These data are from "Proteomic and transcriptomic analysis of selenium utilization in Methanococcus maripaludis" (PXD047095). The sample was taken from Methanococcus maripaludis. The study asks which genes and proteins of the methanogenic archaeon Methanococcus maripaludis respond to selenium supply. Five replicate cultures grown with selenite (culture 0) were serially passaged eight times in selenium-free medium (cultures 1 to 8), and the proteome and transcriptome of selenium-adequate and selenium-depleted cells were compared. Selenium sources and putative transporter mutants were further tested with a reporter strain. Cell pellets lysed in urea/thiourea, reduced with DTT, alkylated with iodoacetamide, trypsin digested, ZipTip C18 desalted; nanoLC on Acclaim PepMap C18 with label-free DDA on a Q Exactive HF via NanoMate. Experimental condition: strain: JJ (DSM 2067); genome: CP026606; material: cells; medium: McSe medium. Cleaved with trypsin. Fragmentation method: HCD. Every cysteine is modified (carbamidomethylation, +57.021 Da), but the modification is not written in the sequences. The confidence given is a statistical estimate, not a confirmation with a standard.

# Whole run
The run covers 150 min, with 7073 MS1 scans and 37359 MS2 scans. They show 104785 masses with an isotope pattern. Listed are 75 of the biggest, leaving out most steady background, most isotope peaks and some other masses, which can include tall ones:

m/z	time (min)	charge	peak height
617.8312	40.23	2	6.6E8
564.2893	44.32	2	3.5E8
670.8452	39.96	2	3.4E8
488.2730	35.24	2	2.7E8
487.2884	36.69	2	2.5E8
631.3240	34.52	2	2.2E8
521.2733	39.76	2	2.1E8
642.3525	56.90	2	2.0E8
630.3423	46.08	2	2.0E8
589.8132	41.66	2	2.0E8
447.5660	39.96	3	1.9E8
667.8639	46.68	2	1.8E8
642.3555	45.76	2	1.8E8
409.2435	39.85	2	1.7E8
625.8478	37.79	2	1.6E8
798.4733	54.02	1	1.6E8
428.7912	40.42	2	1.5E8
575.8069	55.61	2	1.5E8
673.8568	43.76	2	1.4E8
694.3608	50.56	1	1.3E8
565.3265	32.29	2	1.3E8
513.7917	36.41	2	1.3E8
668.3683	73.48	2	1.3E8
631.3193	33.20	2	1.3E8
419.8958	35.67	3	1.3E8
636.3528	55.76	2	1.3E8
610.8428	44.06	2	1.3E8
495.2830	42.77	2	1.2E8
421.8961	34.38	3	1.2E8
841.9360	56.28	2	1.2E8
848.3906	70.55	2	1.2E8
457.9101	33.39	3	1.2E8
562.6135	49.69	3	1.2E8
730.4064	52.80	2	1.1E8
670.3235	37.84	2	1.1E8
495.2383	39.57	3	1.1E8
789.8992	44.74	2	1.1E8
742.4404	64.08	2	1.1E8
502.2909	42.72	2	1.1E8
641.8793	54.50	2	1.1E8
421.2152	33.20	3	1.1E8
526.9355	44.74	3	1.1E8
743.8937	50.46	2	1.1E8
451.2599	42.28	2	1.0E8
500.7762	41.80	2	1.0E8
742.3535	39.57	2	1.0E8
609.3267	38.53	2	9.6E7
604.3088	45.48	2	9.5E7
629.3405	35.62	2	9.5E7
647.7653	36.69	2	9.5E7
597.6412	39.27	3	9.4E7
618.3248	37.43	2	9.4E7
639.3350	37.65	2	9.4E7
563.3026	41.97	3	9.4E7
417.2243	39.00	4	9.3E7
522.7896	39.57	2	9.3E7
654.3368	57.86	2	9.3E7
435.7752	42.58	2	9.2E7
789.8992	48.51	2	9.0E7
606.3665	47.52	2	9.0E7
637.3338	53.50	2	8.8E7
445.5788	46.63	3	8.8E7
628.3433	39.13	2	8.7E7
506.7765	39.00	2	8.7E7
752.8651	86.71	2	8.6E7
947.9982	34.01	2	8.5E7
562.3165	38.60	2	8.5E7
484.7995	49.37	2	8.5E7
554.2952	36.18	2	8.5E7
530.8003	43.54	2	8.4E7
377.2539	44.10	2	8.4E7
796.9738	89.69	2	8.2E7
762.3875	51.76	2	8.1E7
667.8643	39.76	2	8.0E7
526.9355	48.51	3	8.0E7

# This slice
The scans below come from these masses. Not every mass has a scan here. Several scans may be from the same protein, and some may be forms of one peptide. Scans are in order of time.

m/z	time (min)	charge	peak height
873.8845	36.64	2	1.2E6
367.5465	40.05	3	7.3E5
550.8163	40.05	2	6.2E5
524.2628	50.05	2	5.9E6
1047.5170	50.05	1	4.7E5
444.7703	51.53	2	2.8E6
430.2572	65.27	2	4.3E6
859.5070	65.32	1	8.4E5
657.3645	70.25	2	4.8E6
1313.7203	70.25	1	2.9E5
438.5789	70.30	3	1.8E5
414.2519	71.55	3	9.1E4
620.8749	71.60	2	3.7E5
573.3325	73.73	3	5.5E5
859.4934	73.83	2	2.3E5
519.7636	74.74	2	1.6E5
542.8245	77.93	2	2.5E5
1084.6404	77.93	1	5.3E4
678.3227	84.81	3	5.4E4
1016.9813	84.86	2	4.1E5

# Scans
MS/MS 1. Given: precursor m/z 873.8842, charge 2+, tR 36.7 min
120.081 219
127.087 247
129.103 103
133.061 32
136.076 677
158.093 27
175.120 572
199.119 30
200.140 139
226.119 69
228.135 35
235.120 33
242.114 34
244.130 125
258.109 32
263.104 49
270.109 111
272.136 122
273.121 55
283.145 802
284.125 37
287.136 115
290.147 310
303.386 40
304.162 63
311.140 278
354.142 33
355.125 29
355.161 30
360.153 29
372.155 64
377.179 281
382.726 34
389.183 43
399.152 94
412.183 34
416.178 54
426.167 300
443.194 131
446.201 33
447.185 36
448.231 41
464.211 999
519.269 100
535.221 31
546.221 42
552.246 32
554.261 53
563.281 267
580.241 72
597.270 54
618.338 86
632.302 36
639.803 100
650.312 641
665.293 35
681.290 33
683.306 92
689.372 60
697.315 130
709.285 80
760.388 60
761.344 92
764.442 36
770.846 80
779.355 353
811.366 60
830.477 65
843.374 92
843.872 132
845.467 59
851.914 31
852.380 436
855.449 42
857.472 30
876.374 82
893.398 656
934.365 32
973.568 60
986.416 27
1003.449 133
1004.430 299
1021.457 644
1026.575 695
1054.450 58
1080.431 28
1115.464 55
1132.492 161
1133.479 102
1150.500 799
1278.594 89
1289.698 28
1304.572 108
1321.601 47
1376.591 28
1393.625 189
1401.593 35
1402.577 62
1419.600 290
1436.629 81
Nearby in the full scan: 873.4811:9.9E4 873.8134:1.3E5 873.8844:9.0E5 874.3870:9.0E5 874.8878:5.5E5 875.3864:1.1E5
Fragment matches: nothing assigned
Candidate peptides: no confident match

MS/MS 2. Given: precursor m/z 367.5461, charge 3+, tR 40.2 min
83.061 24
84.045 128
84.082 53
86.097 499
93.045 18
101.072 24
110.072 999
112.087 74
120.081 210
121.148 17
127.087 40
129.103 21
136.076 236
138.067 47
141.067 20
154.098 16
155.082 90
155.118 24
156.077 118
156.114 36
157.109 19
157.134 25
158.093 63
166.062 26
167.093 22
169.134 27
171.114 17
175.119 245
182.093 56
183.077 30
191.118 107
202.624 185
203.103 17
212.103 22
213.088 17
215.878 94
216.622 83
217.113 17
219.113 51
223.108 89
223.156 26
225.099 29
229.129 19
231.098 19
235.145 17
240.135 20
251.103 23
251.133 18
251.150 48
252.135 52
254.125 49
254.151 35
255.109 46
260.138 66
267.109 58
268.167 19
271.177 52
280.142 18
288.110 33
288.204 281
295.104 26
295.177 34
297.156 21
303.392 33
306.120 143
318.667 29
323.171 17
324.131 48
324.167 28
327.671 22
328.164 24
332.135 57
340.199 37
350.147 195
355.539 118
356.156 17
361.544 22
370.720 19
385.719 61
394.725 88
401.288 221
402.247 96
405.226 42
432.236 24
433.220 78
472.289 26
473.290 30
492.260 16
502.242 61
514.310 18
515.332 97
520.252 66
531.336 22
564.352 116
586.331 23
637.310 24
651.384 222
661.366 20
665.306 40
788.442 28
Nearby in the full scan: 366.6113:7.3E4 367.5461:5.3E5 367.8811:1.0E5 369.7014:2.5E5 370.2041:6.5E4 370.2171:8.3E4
Fragment matches: 175.119 = y1 +R; 288.204 = y2 +L; 401.288 = y3 +I; 564.352 = y4 +Y; 651.384 = y5 +S; 788.442 = y6 +H; 394.725 = y6^2; 157.109 = y1-18; 158.093 = y1-17; 271.177 = y2-17; 385.719 = y6-18^2; 182.093 = b2-18; 183.077 = b2-17; 295.177 = b3-18; 432.236 = b4-18; 433.220 = b4-17; 216.622 = b4-18^2; 217.113 = b4-17^2; 520.252 = b5-17; 260.138 = b5-18^2; 101.072 = a1; 361.544 = prec-18^3; 223.108 = internal SY-28; 223.156 = internal LH-28; 225.099 = internal HS; 251.103 = internal SY; 251.150 = internal LH; 84.045 = immonium Q-17; 86.097 = immonium L/I; 110.072 = immonium H; 112.087 = immonium R-17; 136.076 = immonium Y
Candidate peptides:
1. QALHSYILR (0.99)
Protein: 23S rRNA pseudouridine1911/1915/1917 synthase (rluD, A0A2L1CCY8)

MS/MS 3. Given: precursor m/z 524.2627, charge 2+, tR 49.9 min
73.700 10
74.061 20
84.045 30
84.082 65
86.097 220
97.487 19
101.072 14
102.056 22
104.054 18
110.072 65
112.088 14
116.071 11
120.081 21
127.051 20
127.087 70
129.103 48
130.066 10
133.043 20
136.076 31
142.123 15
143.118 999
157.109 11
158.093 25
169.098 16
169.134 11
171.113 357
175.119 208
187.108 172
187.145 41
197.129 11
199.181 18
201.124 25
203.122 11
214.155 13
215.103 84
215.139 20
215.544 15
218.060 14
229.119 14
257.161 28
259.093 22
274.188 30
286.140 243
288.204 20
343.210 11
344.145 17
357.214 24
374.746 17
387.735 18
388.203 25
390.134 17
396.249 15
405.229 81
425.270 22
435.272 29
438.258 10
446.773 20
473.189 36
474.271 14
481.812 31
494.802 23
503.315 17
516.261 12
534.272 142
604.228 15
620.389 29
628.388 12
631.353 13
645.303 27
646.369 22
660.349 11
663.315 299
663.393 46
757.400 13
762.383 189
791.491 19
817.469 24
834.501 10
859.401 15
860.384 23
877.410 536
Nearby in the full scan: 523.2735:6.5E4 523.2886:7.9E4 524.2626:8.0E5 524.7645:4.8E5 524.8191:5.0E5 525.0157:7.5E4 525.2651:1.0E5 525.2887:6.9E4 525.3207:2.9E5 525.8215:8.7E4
Fragment matches: 175.119 = y1 +R; 274.188 = y2 +V; 405.229 = y3 +M; 534.272 = y4 +E; 663.315 = y5 +E; 762.383 = y6 +V; 877.410 = y7 +D; 171.113 = b2 +AV; 286.140 = b3 +D; 157.109 = y1-18; 158.093 = y1-17; 257.161 = y2-17; 388.203 = y3-17; 516.261 = y4-18; 645.303 = y5-18; 859.401 = y7-18; 860.384 = y7-17; 143.118 = a2; 187.108 = internal VD-28; 201.124 = internal VE-28; 215.103 = internal VD; 229.119 = internal VE; 259.093 = internal EE; 344.145 = internal DVE; 390.134 = internal EEM; 473.189 = internal DVEE; 84.045 = immonium E-18; 102.056 = immonium E; 104.054 = immonium M; 112.088 = immonium R-17
Candidate peptides:
1. AVDVEEMVR (0.99)
Protein: DNA/RNA-binding protein Alba (albA, A6VHK2)

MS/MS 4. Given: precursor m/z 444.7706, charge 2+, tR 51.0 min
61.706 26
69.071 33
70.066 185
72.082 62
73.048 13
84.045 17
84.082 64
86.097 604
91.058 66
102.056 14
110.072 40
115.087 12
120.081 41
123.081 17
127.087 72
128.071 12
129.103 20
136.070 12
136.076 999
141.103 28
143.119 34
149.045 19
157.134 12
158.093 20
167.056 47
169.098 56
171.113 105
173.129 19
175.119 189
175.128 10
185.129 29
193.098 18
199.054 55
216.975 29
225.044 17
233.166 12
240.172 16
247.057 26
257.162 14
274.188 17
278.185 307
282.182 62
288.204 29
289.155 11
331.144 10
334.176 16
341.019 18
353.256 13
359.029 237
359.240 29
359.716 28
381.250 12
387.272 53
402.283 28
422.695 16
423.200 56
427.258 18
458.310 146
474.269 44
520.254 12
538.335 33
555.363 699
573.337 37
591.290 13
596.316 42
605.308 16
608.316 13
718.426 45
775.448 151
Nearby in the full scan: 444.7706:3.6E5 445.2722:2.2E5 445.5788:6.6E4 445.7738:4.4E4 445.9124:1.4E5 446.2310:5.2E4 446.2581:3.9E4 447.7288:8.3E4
Fragment matches: 175.119 = y1 +R; 274.188 = y2 +V; 387.272 = y3 +L; 458.310 = y4 +A; 555.363 = y5 +P; 278.185 = y5^2; 718.426 = y6 +Y; 359.716 = y6^2; 775.448 = y7 +G; 171.113 = b2 +IG; 334.176 = b3 +Y; 158.093 = y1-17; 257.162 = y2-17; 538.335 = y5-17; 143.119 = a2; 141.103 = internal PA-28; 157.134 = internal AL-28; 169.098 = internal PA; 185.129 = internal AL; 282.182 = internal PAL; 381.250 = internal PALV; 70.066 = immonium P; 72.082 = immonium V; 86.097 = immonium L/I; 136.076 = immonium Y
Candidate peptides:
1. IGYPALVR (0.50)
2. LGYPAIVR (0.50)
I/L variants: identical fragment masses.
Protein: Carbamoyl phosphate synthase large chain (carB, A0A2L1CCX7)

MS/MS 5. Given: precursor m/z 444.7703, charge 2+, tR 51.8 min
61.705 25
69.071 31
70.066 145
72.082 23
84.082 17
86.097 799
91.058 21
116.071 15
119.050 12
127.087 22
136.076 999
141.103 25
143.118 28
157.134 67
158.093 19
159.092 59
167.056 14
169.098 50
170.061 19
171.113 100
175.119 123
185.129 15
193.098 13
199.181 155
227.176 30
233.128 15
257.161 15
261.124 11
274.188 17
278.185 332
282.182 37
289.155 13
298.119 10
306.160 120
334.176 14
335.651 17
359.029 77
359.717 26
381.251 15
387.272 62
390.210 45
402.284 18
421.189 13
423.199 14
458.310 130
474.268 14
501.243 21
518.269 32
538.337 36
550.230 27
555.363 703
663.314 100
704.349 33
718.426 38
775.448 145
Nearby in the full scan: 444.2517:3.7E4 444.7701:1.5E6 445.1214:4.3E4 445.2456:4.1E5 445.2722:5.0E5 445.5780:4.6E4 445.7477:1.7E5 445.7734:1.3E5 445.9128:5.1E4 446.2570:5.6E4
Fragment matches: 175.119 = y1 +R; 274.188 = y2 +V; 387.272 = y3 +L; 458.310 = y4 +A; 555.363 = y5 +P; 278.185 = y5^2; 718.426 = y6 +Y; 359.717 = y6^2; 775.448 = y7 +G; 171.113 = b2 +IG; 334.176 = b3 +Y; 158.093 = y1-17; 257.161 = y2-17; 538.337 = y5-17; 143.118 = a2; 141.103 = internal PA-28; 157.134 = internal AL-28; 169.098 = internal PA; 185.129 = internal AL; 233.128 = internal YP-28; 261.124 = internal YP; 282.182 = internal PAL; 381.251 = internal PALV; 70.066 = immonium P; 72.082 = immonium V; 86.097 = immonium L/I; 136.076 = immonium Y
Candidate peptides:
1. IGYPALVR (0.50)
2. LGYPAIVR (0.50)
I/L variants: identical fragment masses.
Protein: Carbamoyl phosphate synthase large chain (carB, A0A2L1CCX7)

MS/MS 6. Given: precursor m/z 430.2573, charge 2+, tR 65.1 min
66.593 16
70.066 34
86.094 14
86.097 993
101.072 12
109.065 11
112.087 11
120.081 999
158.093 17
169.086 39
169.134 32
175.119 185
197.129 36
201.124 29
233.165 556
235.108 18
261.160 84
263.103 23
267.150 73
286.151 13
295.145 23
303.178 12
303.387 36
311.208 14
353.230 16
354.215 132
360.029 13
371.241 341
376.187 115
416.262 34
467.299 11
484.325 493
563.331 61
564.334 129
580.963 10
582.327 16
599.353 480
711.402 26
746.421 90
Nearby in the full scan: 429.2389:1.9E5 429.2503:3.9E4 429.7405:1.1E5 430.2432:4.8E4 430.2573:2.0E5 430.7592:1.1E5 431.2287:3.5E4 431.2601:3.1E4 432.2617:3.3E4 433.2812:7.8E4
Fragment matches: 175.119 = y1 +R; 371.241 = y3 +PV; 484.325 = y4 +I; 599.353 = y5 +D; 746.421 = y6 +F; 261.160 = b2 +LF; 376.187 = b3 +D; 158.093 = y1-17; 353.230 = y3-18; 354.215 = y3-17; 467.299 = y4-17; 582.327 = y5-17; 233.165 = a2; 169.134 = internal PV-28; 197.129 = internal PV; 235.108 = internal FD-28; 263.103 = internal FD; 70.066 = immonium P; 86.097 = immonium L/I; 112.087 = immonium R-17; 120.081 = immonium F
Candidate peptides:
1. LFDIPVR (0.99)
Protein: Carbamoyl phosphate synthase large chain (carB, A0A2L1CCX7)

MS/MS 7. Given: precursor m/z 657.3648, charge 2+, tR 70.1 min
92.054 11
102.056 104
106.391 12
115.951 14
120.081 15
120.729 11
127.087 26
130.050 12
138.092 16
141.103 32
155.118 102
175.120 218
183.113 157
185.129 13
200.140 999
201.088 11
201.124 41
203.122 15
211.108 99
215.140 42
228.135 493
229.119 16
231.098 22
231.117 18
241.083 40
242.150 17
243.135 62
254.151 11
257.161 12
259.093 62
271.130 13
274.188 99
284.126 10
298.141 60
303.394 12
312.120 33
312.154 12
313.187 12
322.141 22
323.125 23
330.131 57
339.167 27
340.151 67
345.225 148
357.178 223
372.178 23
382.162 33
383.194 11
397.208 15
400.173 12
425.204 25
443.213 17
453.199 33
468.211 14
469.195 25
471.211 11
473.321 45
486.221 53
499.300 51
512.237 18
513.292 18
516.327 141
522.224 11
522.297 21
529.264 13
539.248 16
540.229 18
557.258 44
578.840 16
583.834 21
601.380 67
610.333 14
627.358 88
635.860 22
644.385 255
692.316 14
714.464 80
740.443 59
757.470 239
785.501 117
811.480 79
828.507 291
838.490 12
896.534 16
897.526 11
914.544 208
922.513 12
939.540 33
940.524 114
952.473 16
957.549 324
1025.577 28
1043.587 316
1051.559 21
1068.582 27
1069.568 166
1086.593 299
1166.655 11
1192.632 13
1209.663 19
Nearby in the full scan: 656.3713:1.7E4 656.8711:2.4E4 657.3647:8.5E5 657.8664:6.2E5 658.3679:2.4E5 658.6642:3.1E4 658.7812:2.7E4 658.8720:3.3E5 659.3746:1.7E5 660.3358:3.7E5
Fragment matches: 175.120 = y1 +R; 274.188 = y2 +V; 345.225 = y3 +A; 516.327 = y4 +K[Carbamyl]; 644.385 = y5 +Q; 757.470 = y6 +L; 828.507 = y7 +A; 957.549 = y8 +E; 1086.593 = y9 +E; 228.135 = b2 +NL; 357.178 = b3 +E; 486.221 = b4 +E; 557.258 = b5 +A; 257.161 = y2-17; 499.300 = y4-17; 627.358 = y5-17; 740.443 = y6-17; 811.480 = y7-17; 939.540 = y8-18; 940.524 = y8-17; 1068.582 = y9-18; 1069.568 = y9-17; 211.108 = b2-17; 339.167 = b3-18; 340.151 = b3-17; 468.211 = b4-18; 469.195 = b4-17; 539.248 = b5-18; 540.229 = b5-17; 952.473 = b8-17; 200.140 = a2; 529.264 = a5; 185.129 = internal AL; 201.088 = internal EA; 215.140 = internal LE-28; 231.098 = internal EE-28; 241.083 = internal EE-18; 242.150 = internal LQ; 243.135 = internal LE; 259.093 = internal EE; 312.120 = internal EEA-18; 313.187 = internal ALQ; 330.131 = internal EEA; 372.178 = internal LEE; 443.213 = internal LEEA; 102.056 = immonium E
Candidate peptides:
1. NLEEALQK[Carbamyl]AVR (0.90)
Protein: Carbamoyl phosphate synthase large chain (carB, A0A2L1CCX7)

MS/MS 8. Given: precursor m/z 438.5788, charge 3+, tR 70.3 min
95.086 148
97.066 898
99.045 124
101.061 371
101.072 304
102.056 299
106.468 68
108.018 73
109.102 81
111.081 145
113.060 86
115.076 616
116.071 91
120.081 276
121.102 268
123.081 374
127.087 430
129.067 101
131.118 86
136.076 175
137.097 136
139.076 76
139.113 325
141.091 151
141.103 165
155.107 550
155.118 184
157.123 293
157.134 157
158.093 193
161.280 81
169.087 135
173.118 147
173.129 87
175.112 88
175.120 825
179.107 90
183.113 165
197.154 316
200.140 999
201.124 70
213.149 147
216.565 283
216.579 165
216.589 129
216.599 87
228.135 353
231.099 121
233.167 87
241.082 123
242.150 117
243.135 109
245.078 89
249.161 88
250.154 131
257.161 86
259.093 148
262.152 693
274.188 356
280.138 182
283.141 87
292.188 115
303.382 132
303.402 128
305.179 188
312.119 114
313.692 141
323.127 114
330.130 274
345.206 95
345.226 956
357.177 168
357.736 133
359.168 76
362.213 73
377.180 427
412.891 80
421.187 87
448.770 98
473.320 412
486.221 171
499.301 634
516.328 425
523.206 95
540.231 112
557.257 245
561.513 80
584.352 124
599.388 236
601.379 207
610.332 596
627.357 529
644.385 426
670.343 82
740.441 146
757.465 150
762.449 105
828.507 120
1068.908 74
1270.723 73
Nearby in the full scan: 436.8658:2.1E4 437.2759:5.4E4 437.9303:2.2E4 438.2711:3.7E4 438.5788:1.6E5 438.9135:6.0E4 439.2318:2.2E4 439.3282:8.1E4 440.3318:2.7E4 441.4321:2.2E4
Same neutral mass as scan 7, at another charge and at about the same time. Shared peaks include that scan's b5, y1, y2, y3, y4, y5, y6 and y7.
Fragment matches: 175.120 = y1 +R; 274.188 = y2 +V; 345.226 = y3 +A; 173.118 = y3^2; 516.328 = y4 +K[Carbamyl]; 644.385 = y5 +Q; 757.465 = y6 +L; 828.507 = y7 +A; 228.135 = b2 +NL; 357.177 = b3 +E; 486.221 = b4 +E; 557.257 = b5 +A; 670.343 = b6 +L; 158.093 = y1-17; 257.161 = y2-17; 499.301 = y4-17; 250.154 = y4-17^2; 627.357 = y5-17; 740.441 = y6-17; 540.231 = b5-17; 200.140 = a2; 312.119 = internal EEA-18; 330.130 = internal EEA; 101.072 = immonium Q; 102.056 = immonium E
Candidate peptides:
1. NLEEALQK[Carbamyl]AVR (0.90)
Protein: Carbamoyl phosphate synthase large chain (carB, A0A2L1CCX7)

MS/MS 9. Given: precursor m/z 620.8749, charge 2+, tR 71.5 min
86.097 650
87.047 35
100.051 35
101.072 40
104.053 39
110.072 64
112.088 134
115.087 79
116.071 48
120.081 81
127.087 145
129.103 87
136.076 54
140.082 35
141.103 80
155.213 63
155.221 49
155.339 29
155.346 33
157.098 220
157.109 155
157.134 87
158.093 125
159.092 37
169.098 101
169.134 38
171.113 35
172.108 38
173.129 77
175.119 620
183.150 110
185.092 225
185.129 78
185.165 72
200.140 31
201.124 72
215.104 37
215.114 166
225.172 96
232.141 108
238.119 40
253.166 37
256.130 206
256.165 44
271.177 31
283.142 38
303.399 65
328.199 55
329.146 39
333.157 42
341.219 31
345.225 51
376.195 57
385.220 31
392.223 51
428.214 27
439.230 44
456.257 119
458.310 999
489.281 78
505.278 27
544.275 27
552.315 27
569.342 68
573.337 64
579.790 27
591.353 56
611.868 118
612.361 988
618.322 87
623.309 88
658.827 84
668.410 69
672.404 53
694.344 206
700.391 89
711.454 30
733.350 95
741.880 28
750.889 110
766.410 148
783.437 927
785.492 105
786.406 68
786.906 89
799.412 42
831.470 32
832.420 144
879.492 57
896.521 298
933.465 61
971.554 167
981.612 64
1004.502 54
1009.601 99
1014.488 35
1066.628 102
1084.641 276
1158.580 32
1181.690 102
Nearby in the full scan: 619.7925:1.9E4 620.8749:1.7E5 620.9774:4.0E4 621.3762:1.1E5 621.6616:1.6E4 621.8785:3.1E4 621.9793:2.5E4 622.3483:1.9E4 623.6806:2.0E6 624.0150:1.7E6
Fragment matches: 175.119 = y1 +R; 232.141 = y2 +G; 345.225 = y3 +I; 458.310 = y4 +L; 573.337 = y5 +D; 672.404 = y6 +V; 785.492 = y7 +L; 971.554 = y9 +GE; 1084.641 = y10 +L; 456.257 = b4; 569.342 = b5 +L; 668.410 = b6 +V; 783.437 = b7 +D; 392.223 = b7^2; 896.521 = b8 +L; 1009.601 = b9 +I; 1066.628 = b10 +G; 157.109 = y1-18; 158.093 = y1-17; 215.114 = y2-17; 328.199 = y3-17; 253.166 = b2-17; 439.230 = b4-17; 552.315 = b5-17; 766.410 = b7-17; 879.492 = b8-17; 981.612 = a9; 611.868 = prec-18^2; 612.361 = prec-17^2; 171.113 = internal LG; 215.104 = internal VD; 86.097 = immonium L/I; 112.088 = immonium R-17
Candidate peptides:
1. RLGELVDLIGR (0.99)
Protein: site-specific DNA-methyltransferase (adenine-specific) (HNP85_000092, A0A8T4CID9)

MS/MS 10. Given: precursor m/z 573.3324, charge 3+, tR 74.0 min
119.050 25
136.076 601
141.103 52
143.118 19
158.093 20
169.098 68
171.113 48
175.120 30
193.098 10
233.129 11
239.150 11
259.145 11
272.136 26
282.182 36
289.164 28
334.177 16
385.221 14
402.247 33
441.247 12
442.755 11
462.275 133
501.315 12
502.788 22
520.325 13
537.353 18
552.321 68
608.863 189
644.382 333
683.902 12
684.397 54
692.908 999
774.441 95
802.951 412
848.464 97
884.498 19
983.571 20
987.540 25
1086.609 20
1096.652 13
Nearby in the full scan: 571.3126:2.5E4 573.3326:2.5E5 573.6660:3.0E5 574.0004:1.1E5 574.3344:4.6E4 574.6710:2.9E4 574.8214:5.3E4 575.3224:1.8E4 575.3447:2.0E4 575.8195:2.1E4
Fragment matches: 175.120 = y1 +R; 289.164 = y3 +GG; 402.247 = y4 +L; 501.315 = y5 +V; 848.464 = y8 +PSY; 502.788 = y9^2 +R; 552.321 = y10^2 +V; 608.863 = y11^2 +L; 644.382 = y12^2 +A; 692.908 = y13^2 +P; 462.275 = y13^3; 774.441 = y14^2 +Y; 802.951 = y15^2 +G; 171.113 = b2 +IG; 334.177 = b3 +Y; 158.093 = y1-17; 272.136 = y3-17; 385.221 = y4-17; 987.540 = y9-17; 1086.609 = y10-17; 683.902 = y13-18^2; 684.397 = y13-17^2; 143.118 = a2; 141.103 = internal PA-28; 169.098 = internal PA; 282.182 = internal PAL; 537.353 = internal PALVR; 136.076 = immonium Y
Candidate peptides:
1. IGYPALVRPSYVLGGR (0.99)
Protein: Carbamoyl phosphate synthase large chain (carB, A0A2L1CCX7)

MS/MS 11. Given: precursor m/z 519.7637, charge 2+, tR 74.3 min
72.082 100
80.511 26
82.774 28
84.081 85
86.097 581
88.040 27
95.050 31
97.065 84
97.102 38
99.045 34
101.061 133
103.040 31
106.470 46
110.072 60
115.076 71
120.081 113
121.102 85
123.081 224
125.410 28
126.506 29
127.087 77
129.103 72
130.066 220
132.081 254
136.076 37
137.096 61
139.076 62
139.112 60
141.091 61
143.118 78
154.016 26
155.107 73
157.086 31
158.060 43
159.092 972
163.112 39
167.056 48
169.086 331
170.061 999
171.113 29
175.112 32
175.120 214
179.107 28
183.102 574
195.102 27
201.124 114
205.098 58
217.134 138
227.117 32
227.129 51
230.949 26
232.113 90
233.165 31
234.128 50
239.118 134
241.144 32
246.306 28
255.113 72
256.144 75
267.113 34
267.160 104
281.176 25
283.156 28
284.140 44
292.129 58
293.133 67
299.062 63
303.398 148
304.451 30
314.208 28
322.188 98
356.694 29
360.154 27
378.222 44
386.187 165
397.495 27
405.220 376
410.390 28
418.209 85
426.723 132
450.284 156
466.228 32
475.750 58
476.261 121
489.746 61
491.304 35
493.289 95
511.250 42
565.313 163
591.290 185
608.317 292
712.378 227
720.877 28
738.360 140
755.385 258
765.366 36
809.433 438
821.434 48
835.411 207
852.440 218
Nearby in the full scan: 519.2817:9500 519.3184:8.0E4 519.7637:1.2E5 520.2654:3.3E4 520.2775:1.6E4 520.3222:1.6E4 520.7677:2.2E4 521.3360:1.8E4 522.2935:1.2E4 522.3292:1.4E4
Fragment matches: 175.120 = y1 +R; 322.188 = y2 +F; 493.289 = y3 +K[Carbamyl]; 608.317 = y4 +D; 755.385 = y5 +F; 852.440 = y6 +P; 426.723 = y6^2; 284.140 = b2 +WP; 476.261 = y3-17; 591.290 = y4-17; 738.360 = y5-17; 835.411 = y6-17; 418.209 = y6-17^2; 256.144 = a2; 511.250 = prec-17^2; 360.154 = internal PFD; 88.040 = immonium D; 120.081 = immonium F; 159.092 = immonium W
Candidate peptides:
1. WPFDK[Carbamyl]FR (0.90)
Protein: Carbamoyl phosphate synthase large chain (carB, A0A2L1CCX7)

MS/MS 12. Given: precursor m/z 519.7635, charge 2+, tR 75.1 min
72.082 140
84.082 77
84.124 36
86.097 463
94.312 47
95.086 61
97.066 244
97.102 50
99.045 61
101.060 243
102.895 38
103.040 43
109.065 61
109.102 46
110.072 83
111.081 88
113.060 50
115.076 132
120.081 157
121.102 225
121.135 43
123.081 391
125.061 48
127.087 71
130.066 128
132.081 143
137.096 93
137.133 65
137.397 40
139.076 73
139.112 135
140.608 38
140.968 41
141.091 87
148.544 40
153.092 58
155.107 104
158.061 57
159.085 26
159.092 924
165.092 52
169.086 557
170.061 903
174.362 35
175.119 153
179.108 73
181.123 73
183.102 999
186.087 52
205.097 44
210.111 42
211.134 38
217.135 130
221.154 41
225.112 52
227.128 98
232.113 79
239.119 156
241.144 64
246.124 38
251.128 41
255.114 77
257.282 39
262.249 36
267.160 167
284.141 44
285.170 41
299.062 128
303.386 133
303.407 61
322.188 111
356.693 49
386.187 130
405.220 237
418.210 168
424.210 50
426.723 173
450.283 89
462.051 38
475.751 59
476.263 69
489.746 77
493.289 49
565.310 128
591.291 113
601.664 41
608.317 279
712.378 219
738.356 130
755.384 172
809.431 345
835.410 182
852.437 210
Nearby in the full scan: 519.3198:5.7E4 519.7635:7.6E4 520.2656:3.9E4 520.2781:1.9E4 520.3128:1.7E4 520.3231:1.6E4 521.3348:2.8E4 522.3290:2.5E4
Same precursor as scan 11. The peaks in common include that scan's b2, y1, y2, y3, y4, y5, y6 and y6^2.
Fragment matches: 175.119 = y1 +R; 322.188 = y2 +F; 493.289 = y3 +K[Carbamyl]; 608.317 = y4 +D; 755.384 = y5 +F; 852.437 = y6 +P; 426.723 = y6^2; 284.141 = b2 +WP; 476.263 = y3-17; 591.291 = y4-17; 738.356 = y5-17; 835.410 = y6-17; 418.210 = y6-17^2; 120.081 = immonium F; 159.092 = immonium W
Candidate peptides:
1. WPFDK[Carbamyl]FR (0.90)
Protein: Carbamoyl phosphate synthase large chain (carB, A0A2L1CCX7)

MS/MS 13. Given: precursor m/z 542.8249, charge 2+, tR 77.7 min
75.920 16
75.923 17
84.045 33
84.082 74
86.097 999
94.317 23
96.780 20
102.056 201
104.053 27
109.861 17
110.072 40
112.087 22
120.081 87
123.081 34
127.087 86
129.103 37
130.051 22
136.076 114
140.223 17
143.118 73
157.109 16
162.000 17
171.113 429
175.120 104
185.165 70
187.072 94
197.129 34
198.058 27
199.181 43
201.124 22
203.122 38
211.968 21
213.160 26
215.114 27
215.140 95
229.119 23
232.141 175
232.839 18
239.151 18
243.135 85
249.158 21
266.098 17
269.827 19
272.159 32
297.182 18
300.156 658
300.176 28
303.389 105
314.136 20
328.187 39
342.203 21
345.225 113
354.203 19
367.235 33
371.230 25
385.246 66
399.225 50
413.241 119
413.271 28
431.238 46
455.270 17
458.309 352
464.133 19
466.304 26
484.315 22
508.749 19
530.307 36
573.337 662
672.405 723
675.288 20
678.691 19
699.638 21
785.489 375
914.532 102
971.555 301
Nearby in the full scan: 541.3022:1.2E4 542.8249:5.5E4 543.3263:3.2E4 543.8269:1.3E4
Relative to scan 9, the neutral mass is about 156.10 Da lighter. Recurring here: that scan's y1, y2, y3, y4, y5, y6, y7 and y9. Moved by the same mass: scan 9's b4 to 300.156 (b3 here), b5 to 413.241 (b4 here).
Fragment matches: 175.120 = y1 +R; 232.141 = y2 +G; 345.225 = y3 +I; 458.309 = y4 +L; 573.337 = y5 +D; 672.405 = y6 +V; 785.489 = y7 +L; 914.532 = y8 +E; 971.555 = y9 +G; 171.113 = b2 +LG; 300.156 = b3 +E; 413.241 = b4 +L; 157.109 = y1-18; 215.114 = y2-17; 143.118 = a2; 272.159 = a3; 385.246 = a4; 185.165 = internal LV-28; 187.072 = internal GE; 201.124 = internal DL-28; 213.160 = internal LV; 215.140 = internal EL-28; 229.119 = internal DL; 243.135 = internal EL; 328.187 = internal LVD; 342.203 = internal ELV; 399.225 = internal GELV; 84.045 = immonium E-18; 86.097 = immonium L/I; 102.056 = immonium E; 112.087 = immonium R-17
Candidate peptides:
1. LGELVDLIGR (0.99)
Protein: site-specific DNA-methyltransferase (adenine-specific) (HNP85_000092, A0A8T4CID9)

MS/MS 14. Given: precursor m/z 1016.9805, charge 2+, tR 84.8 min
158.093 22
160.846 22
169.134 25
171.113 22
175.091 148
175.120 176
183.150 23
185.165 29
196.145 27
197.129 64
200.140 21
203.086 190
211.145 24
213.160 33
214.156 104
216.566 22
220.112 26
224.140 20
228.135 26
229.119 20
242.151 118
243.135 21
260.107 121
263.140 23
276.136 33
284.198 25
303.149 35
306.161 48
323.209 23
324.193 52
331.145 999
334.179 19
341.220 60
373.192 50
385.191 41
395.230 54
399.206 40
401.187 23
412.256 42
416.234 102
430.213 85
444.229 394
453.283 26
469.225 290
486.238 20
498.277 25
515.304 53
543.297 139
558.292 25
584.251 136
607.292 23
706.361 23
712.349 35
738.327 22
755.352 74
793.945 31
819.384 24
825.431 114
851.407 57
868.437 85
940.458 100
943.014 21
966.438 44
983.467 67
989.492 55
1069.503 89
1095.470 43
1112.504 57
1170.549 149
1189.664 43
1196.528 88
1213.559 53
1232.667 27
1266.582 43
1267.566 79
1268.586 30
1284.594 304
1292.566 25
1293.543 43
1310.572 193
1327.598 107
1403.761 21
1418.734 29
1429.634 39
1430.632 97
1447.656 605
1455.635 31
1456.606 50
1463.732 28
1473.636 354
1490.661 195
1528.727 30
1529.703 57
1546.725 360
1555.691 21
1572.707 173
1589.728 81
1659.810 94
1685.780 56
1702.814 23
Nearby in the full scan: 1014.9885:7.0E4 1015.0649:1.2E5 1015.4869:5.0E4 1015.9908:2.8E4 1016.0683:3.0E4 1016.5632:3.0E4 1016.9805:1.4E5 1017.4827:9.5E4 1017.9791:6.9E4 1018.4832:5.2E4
Fragment matches: 175.120 = y1 +R; 306.161 = y2 +M; 469.225 = y3 +Y; 584.251 = y4 +D; 755.352 = y5 +K[Carbamyl]; 868.437 = y6 +L; 983.467 = y7 +D; 1112.504 = y8 +E; 1213.559 = y9 +T; 1327.598 = y10 +N; 1490.661 = y11 +Y; 1589.728 = y12 +V; 1702.814 = y13 +I; 203.086 = b2 +AM; 331.145 = b3 +Q; 444.229 = b4 +I; 543.297 = b5 +V; 706.361 = b6 +Y; 158.093 = y1-17; 738.327 = y5-17; 851.407 = y6-17; 966.438 = y7-17; 1196.528 = y9-17; 1310.572 = y10-17; 1473.636 = y11-17; 1572.707 = y12-17; 1685.780 = y13-17; 1546.725 = b13-18; 175.091 = a2; 303.149 = a3; 416.234 = a4; 515.304 = a5; 185.165 = internal IV-28; 213.160 = internal IV; 214.156 = internal QI-28; 229.119 = internal DL; 242.151 = internal QI; 260.107 = internal MQ; 263.140 = internal VY; 341.220 = internal QIV; 373.192 = internal MQI
Candidate peptides:
1. AMQIVYNTEDLK[Carbamyl]DYMR (0.90)
Protein: Carbamoyl phosphate synthase large chain (carB, A0A2L1CCX7)

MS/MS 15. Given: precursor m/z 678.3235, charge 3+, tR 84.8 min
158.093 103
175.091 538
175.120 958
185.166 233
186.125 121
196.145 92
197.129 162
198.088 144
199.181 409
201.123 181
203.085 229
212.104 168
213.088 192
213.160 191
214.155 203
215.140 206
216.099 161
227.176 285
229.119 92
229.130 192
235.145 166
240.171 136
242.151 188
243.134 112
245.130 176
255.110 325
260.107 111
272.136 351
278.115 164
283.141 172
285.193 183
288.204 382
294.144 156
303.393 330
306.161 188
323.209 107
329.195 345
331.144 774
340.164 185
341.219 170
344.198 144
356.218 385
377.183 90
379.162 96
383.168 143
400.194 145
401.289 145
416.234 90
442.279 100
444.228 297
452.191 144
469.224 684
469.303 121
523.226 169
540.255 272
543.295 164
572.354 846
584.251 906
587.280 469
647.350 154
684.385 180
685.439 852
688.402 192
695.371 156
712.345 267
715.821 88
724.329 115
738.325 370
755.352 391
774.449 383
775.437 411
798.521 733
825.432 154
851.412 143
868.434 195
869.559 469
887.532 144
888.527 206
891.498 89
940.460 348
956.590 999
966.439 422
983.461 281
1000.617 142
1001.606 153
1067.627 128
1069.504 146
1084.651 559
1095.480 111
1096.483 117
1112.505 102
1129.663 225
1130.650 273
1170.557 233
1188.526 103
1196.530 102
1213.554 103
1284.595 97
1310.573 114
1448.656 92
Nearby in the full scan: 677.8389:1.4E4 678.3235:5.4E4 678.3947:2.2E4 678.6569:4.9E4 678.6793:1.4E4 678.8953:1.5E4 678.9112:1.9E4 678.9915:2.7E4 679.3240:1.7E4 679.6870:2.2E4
Same neutral mass as scan 14, at another charge and at about the same time. Shared peaks include scan 14's y2, y3, y4, y5, y6, y7, y8 and y9.
Fragment matches: 175.120 = y1 +R; 306.161 = y2 +M; 469.224 = y3 +Y; 584.251 = y4 +D; 755.352 = y5 +K[Carbamyl]; 868.434 = y6 +L; 983.461 = y7 +D; 1112.505 = y8 +E; 1213.554 = y9 +T; 203.085 = b2 +AM; 331.144 = b3 +Q; 444.228 = b4 +I; 543.295 = b5 +V; 158.093 = y1-17; 738.325 = y5-17; 851.412 = y6-17; 966.439 = y7-17; 1095.480 = y8-17; 1196.530 = y9-17; 1310.573 = y10-17; 175.091 = a2; 416.234 = a4; 341.219 = internal QIV; 377.183 = internal VYN; 379.162 = internal YNT; 1096.483 = y8-17 isotope
Candidate peptides:
1. AMQIVYNTEDLK[Carbamyl]DYMR (0.90)
Protein: Carbamoyl phosphate synthase large chain (carB, A0A2L1CCX7)

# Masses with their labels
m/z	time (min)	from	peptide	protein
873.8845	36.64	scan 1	unknown	-
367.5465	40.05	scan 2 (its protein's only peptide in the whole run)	QALHSYILR	rluD (rests on one peptide)
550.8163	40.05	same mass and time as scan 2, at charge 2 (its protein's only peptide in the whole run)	QALHSYILR	rluD (rests on one peptide)
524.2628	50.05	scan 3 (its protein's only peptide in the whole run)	AVDVEEMVR	albA (rests on one peptide)
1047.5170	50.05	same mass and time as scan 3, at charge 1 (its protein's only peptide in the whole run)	AVDVEEMVR	albA (rests on one peptide)
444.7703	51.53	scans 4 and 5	IGYPALVR (I or L uncertain)	carB
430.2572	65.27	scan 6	LFDIPVR	carB
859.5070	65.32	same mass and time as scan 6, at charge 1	LFDIPVR	carB
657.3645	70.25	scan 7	NLEEALQK[Carbamyl]AVR	carB
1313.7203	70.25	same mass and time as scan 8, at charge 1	NLEEALQK[Carbamyl]AVR	carB
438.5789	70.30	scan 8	NLEEALQK[Carbamyl]AVR	carB
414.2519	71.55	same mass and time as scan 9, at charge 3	RLGELVDLIGR	site-specific DNA-methyltransferase (adenine-specific) (A0A8T4CID9)
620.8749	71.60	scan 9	RLGELVDLIGR	site-specific DNA-methyltransferase (adenine-specific) (A0A8T4CID9)
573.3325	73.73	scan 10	IGYPALVRPSYVLGGR	carB
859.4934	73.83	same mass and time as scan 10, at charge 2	IGYPALVRPSYVLGGR	carB
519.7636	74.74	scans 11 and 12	WPFDK[Carbamyl]FR	carB
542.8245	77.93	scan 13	LGELVDLIGR	site-specific DNA-methyltransferase (adenine-specific) (A0A8T4CID9)
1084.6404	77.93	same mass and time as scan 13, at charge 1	LGELVDLIGR	site-specific DNA-methyltransferase (adenine-specific) (A0A8T4CID9)
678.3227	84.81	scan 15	AMQIVYNTEDLK[Carbamyl]DYMR	carB
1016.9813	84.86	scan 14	AMQIVYNTEDLK[Carbamyl]DYMR	carB

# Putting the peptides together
- Scans 4, 5, 6, 7, 8, 10, 11, 12, 14 and 15: 6 peptides of Carbamoyl phosphate synthase large chain (carB, A0A2L1CCX7). These scans cover residues 161-168, 359-365, 387-397, 716-747 and 991-997 of its 1081 residues.
- Scans 9 and 13: 2 peptides of site-specific DNA-methyltransferase (adenine-specific) (HNP85_000092, A0A8T4CID9). These scans cover residues 131-141 of its 501 residues.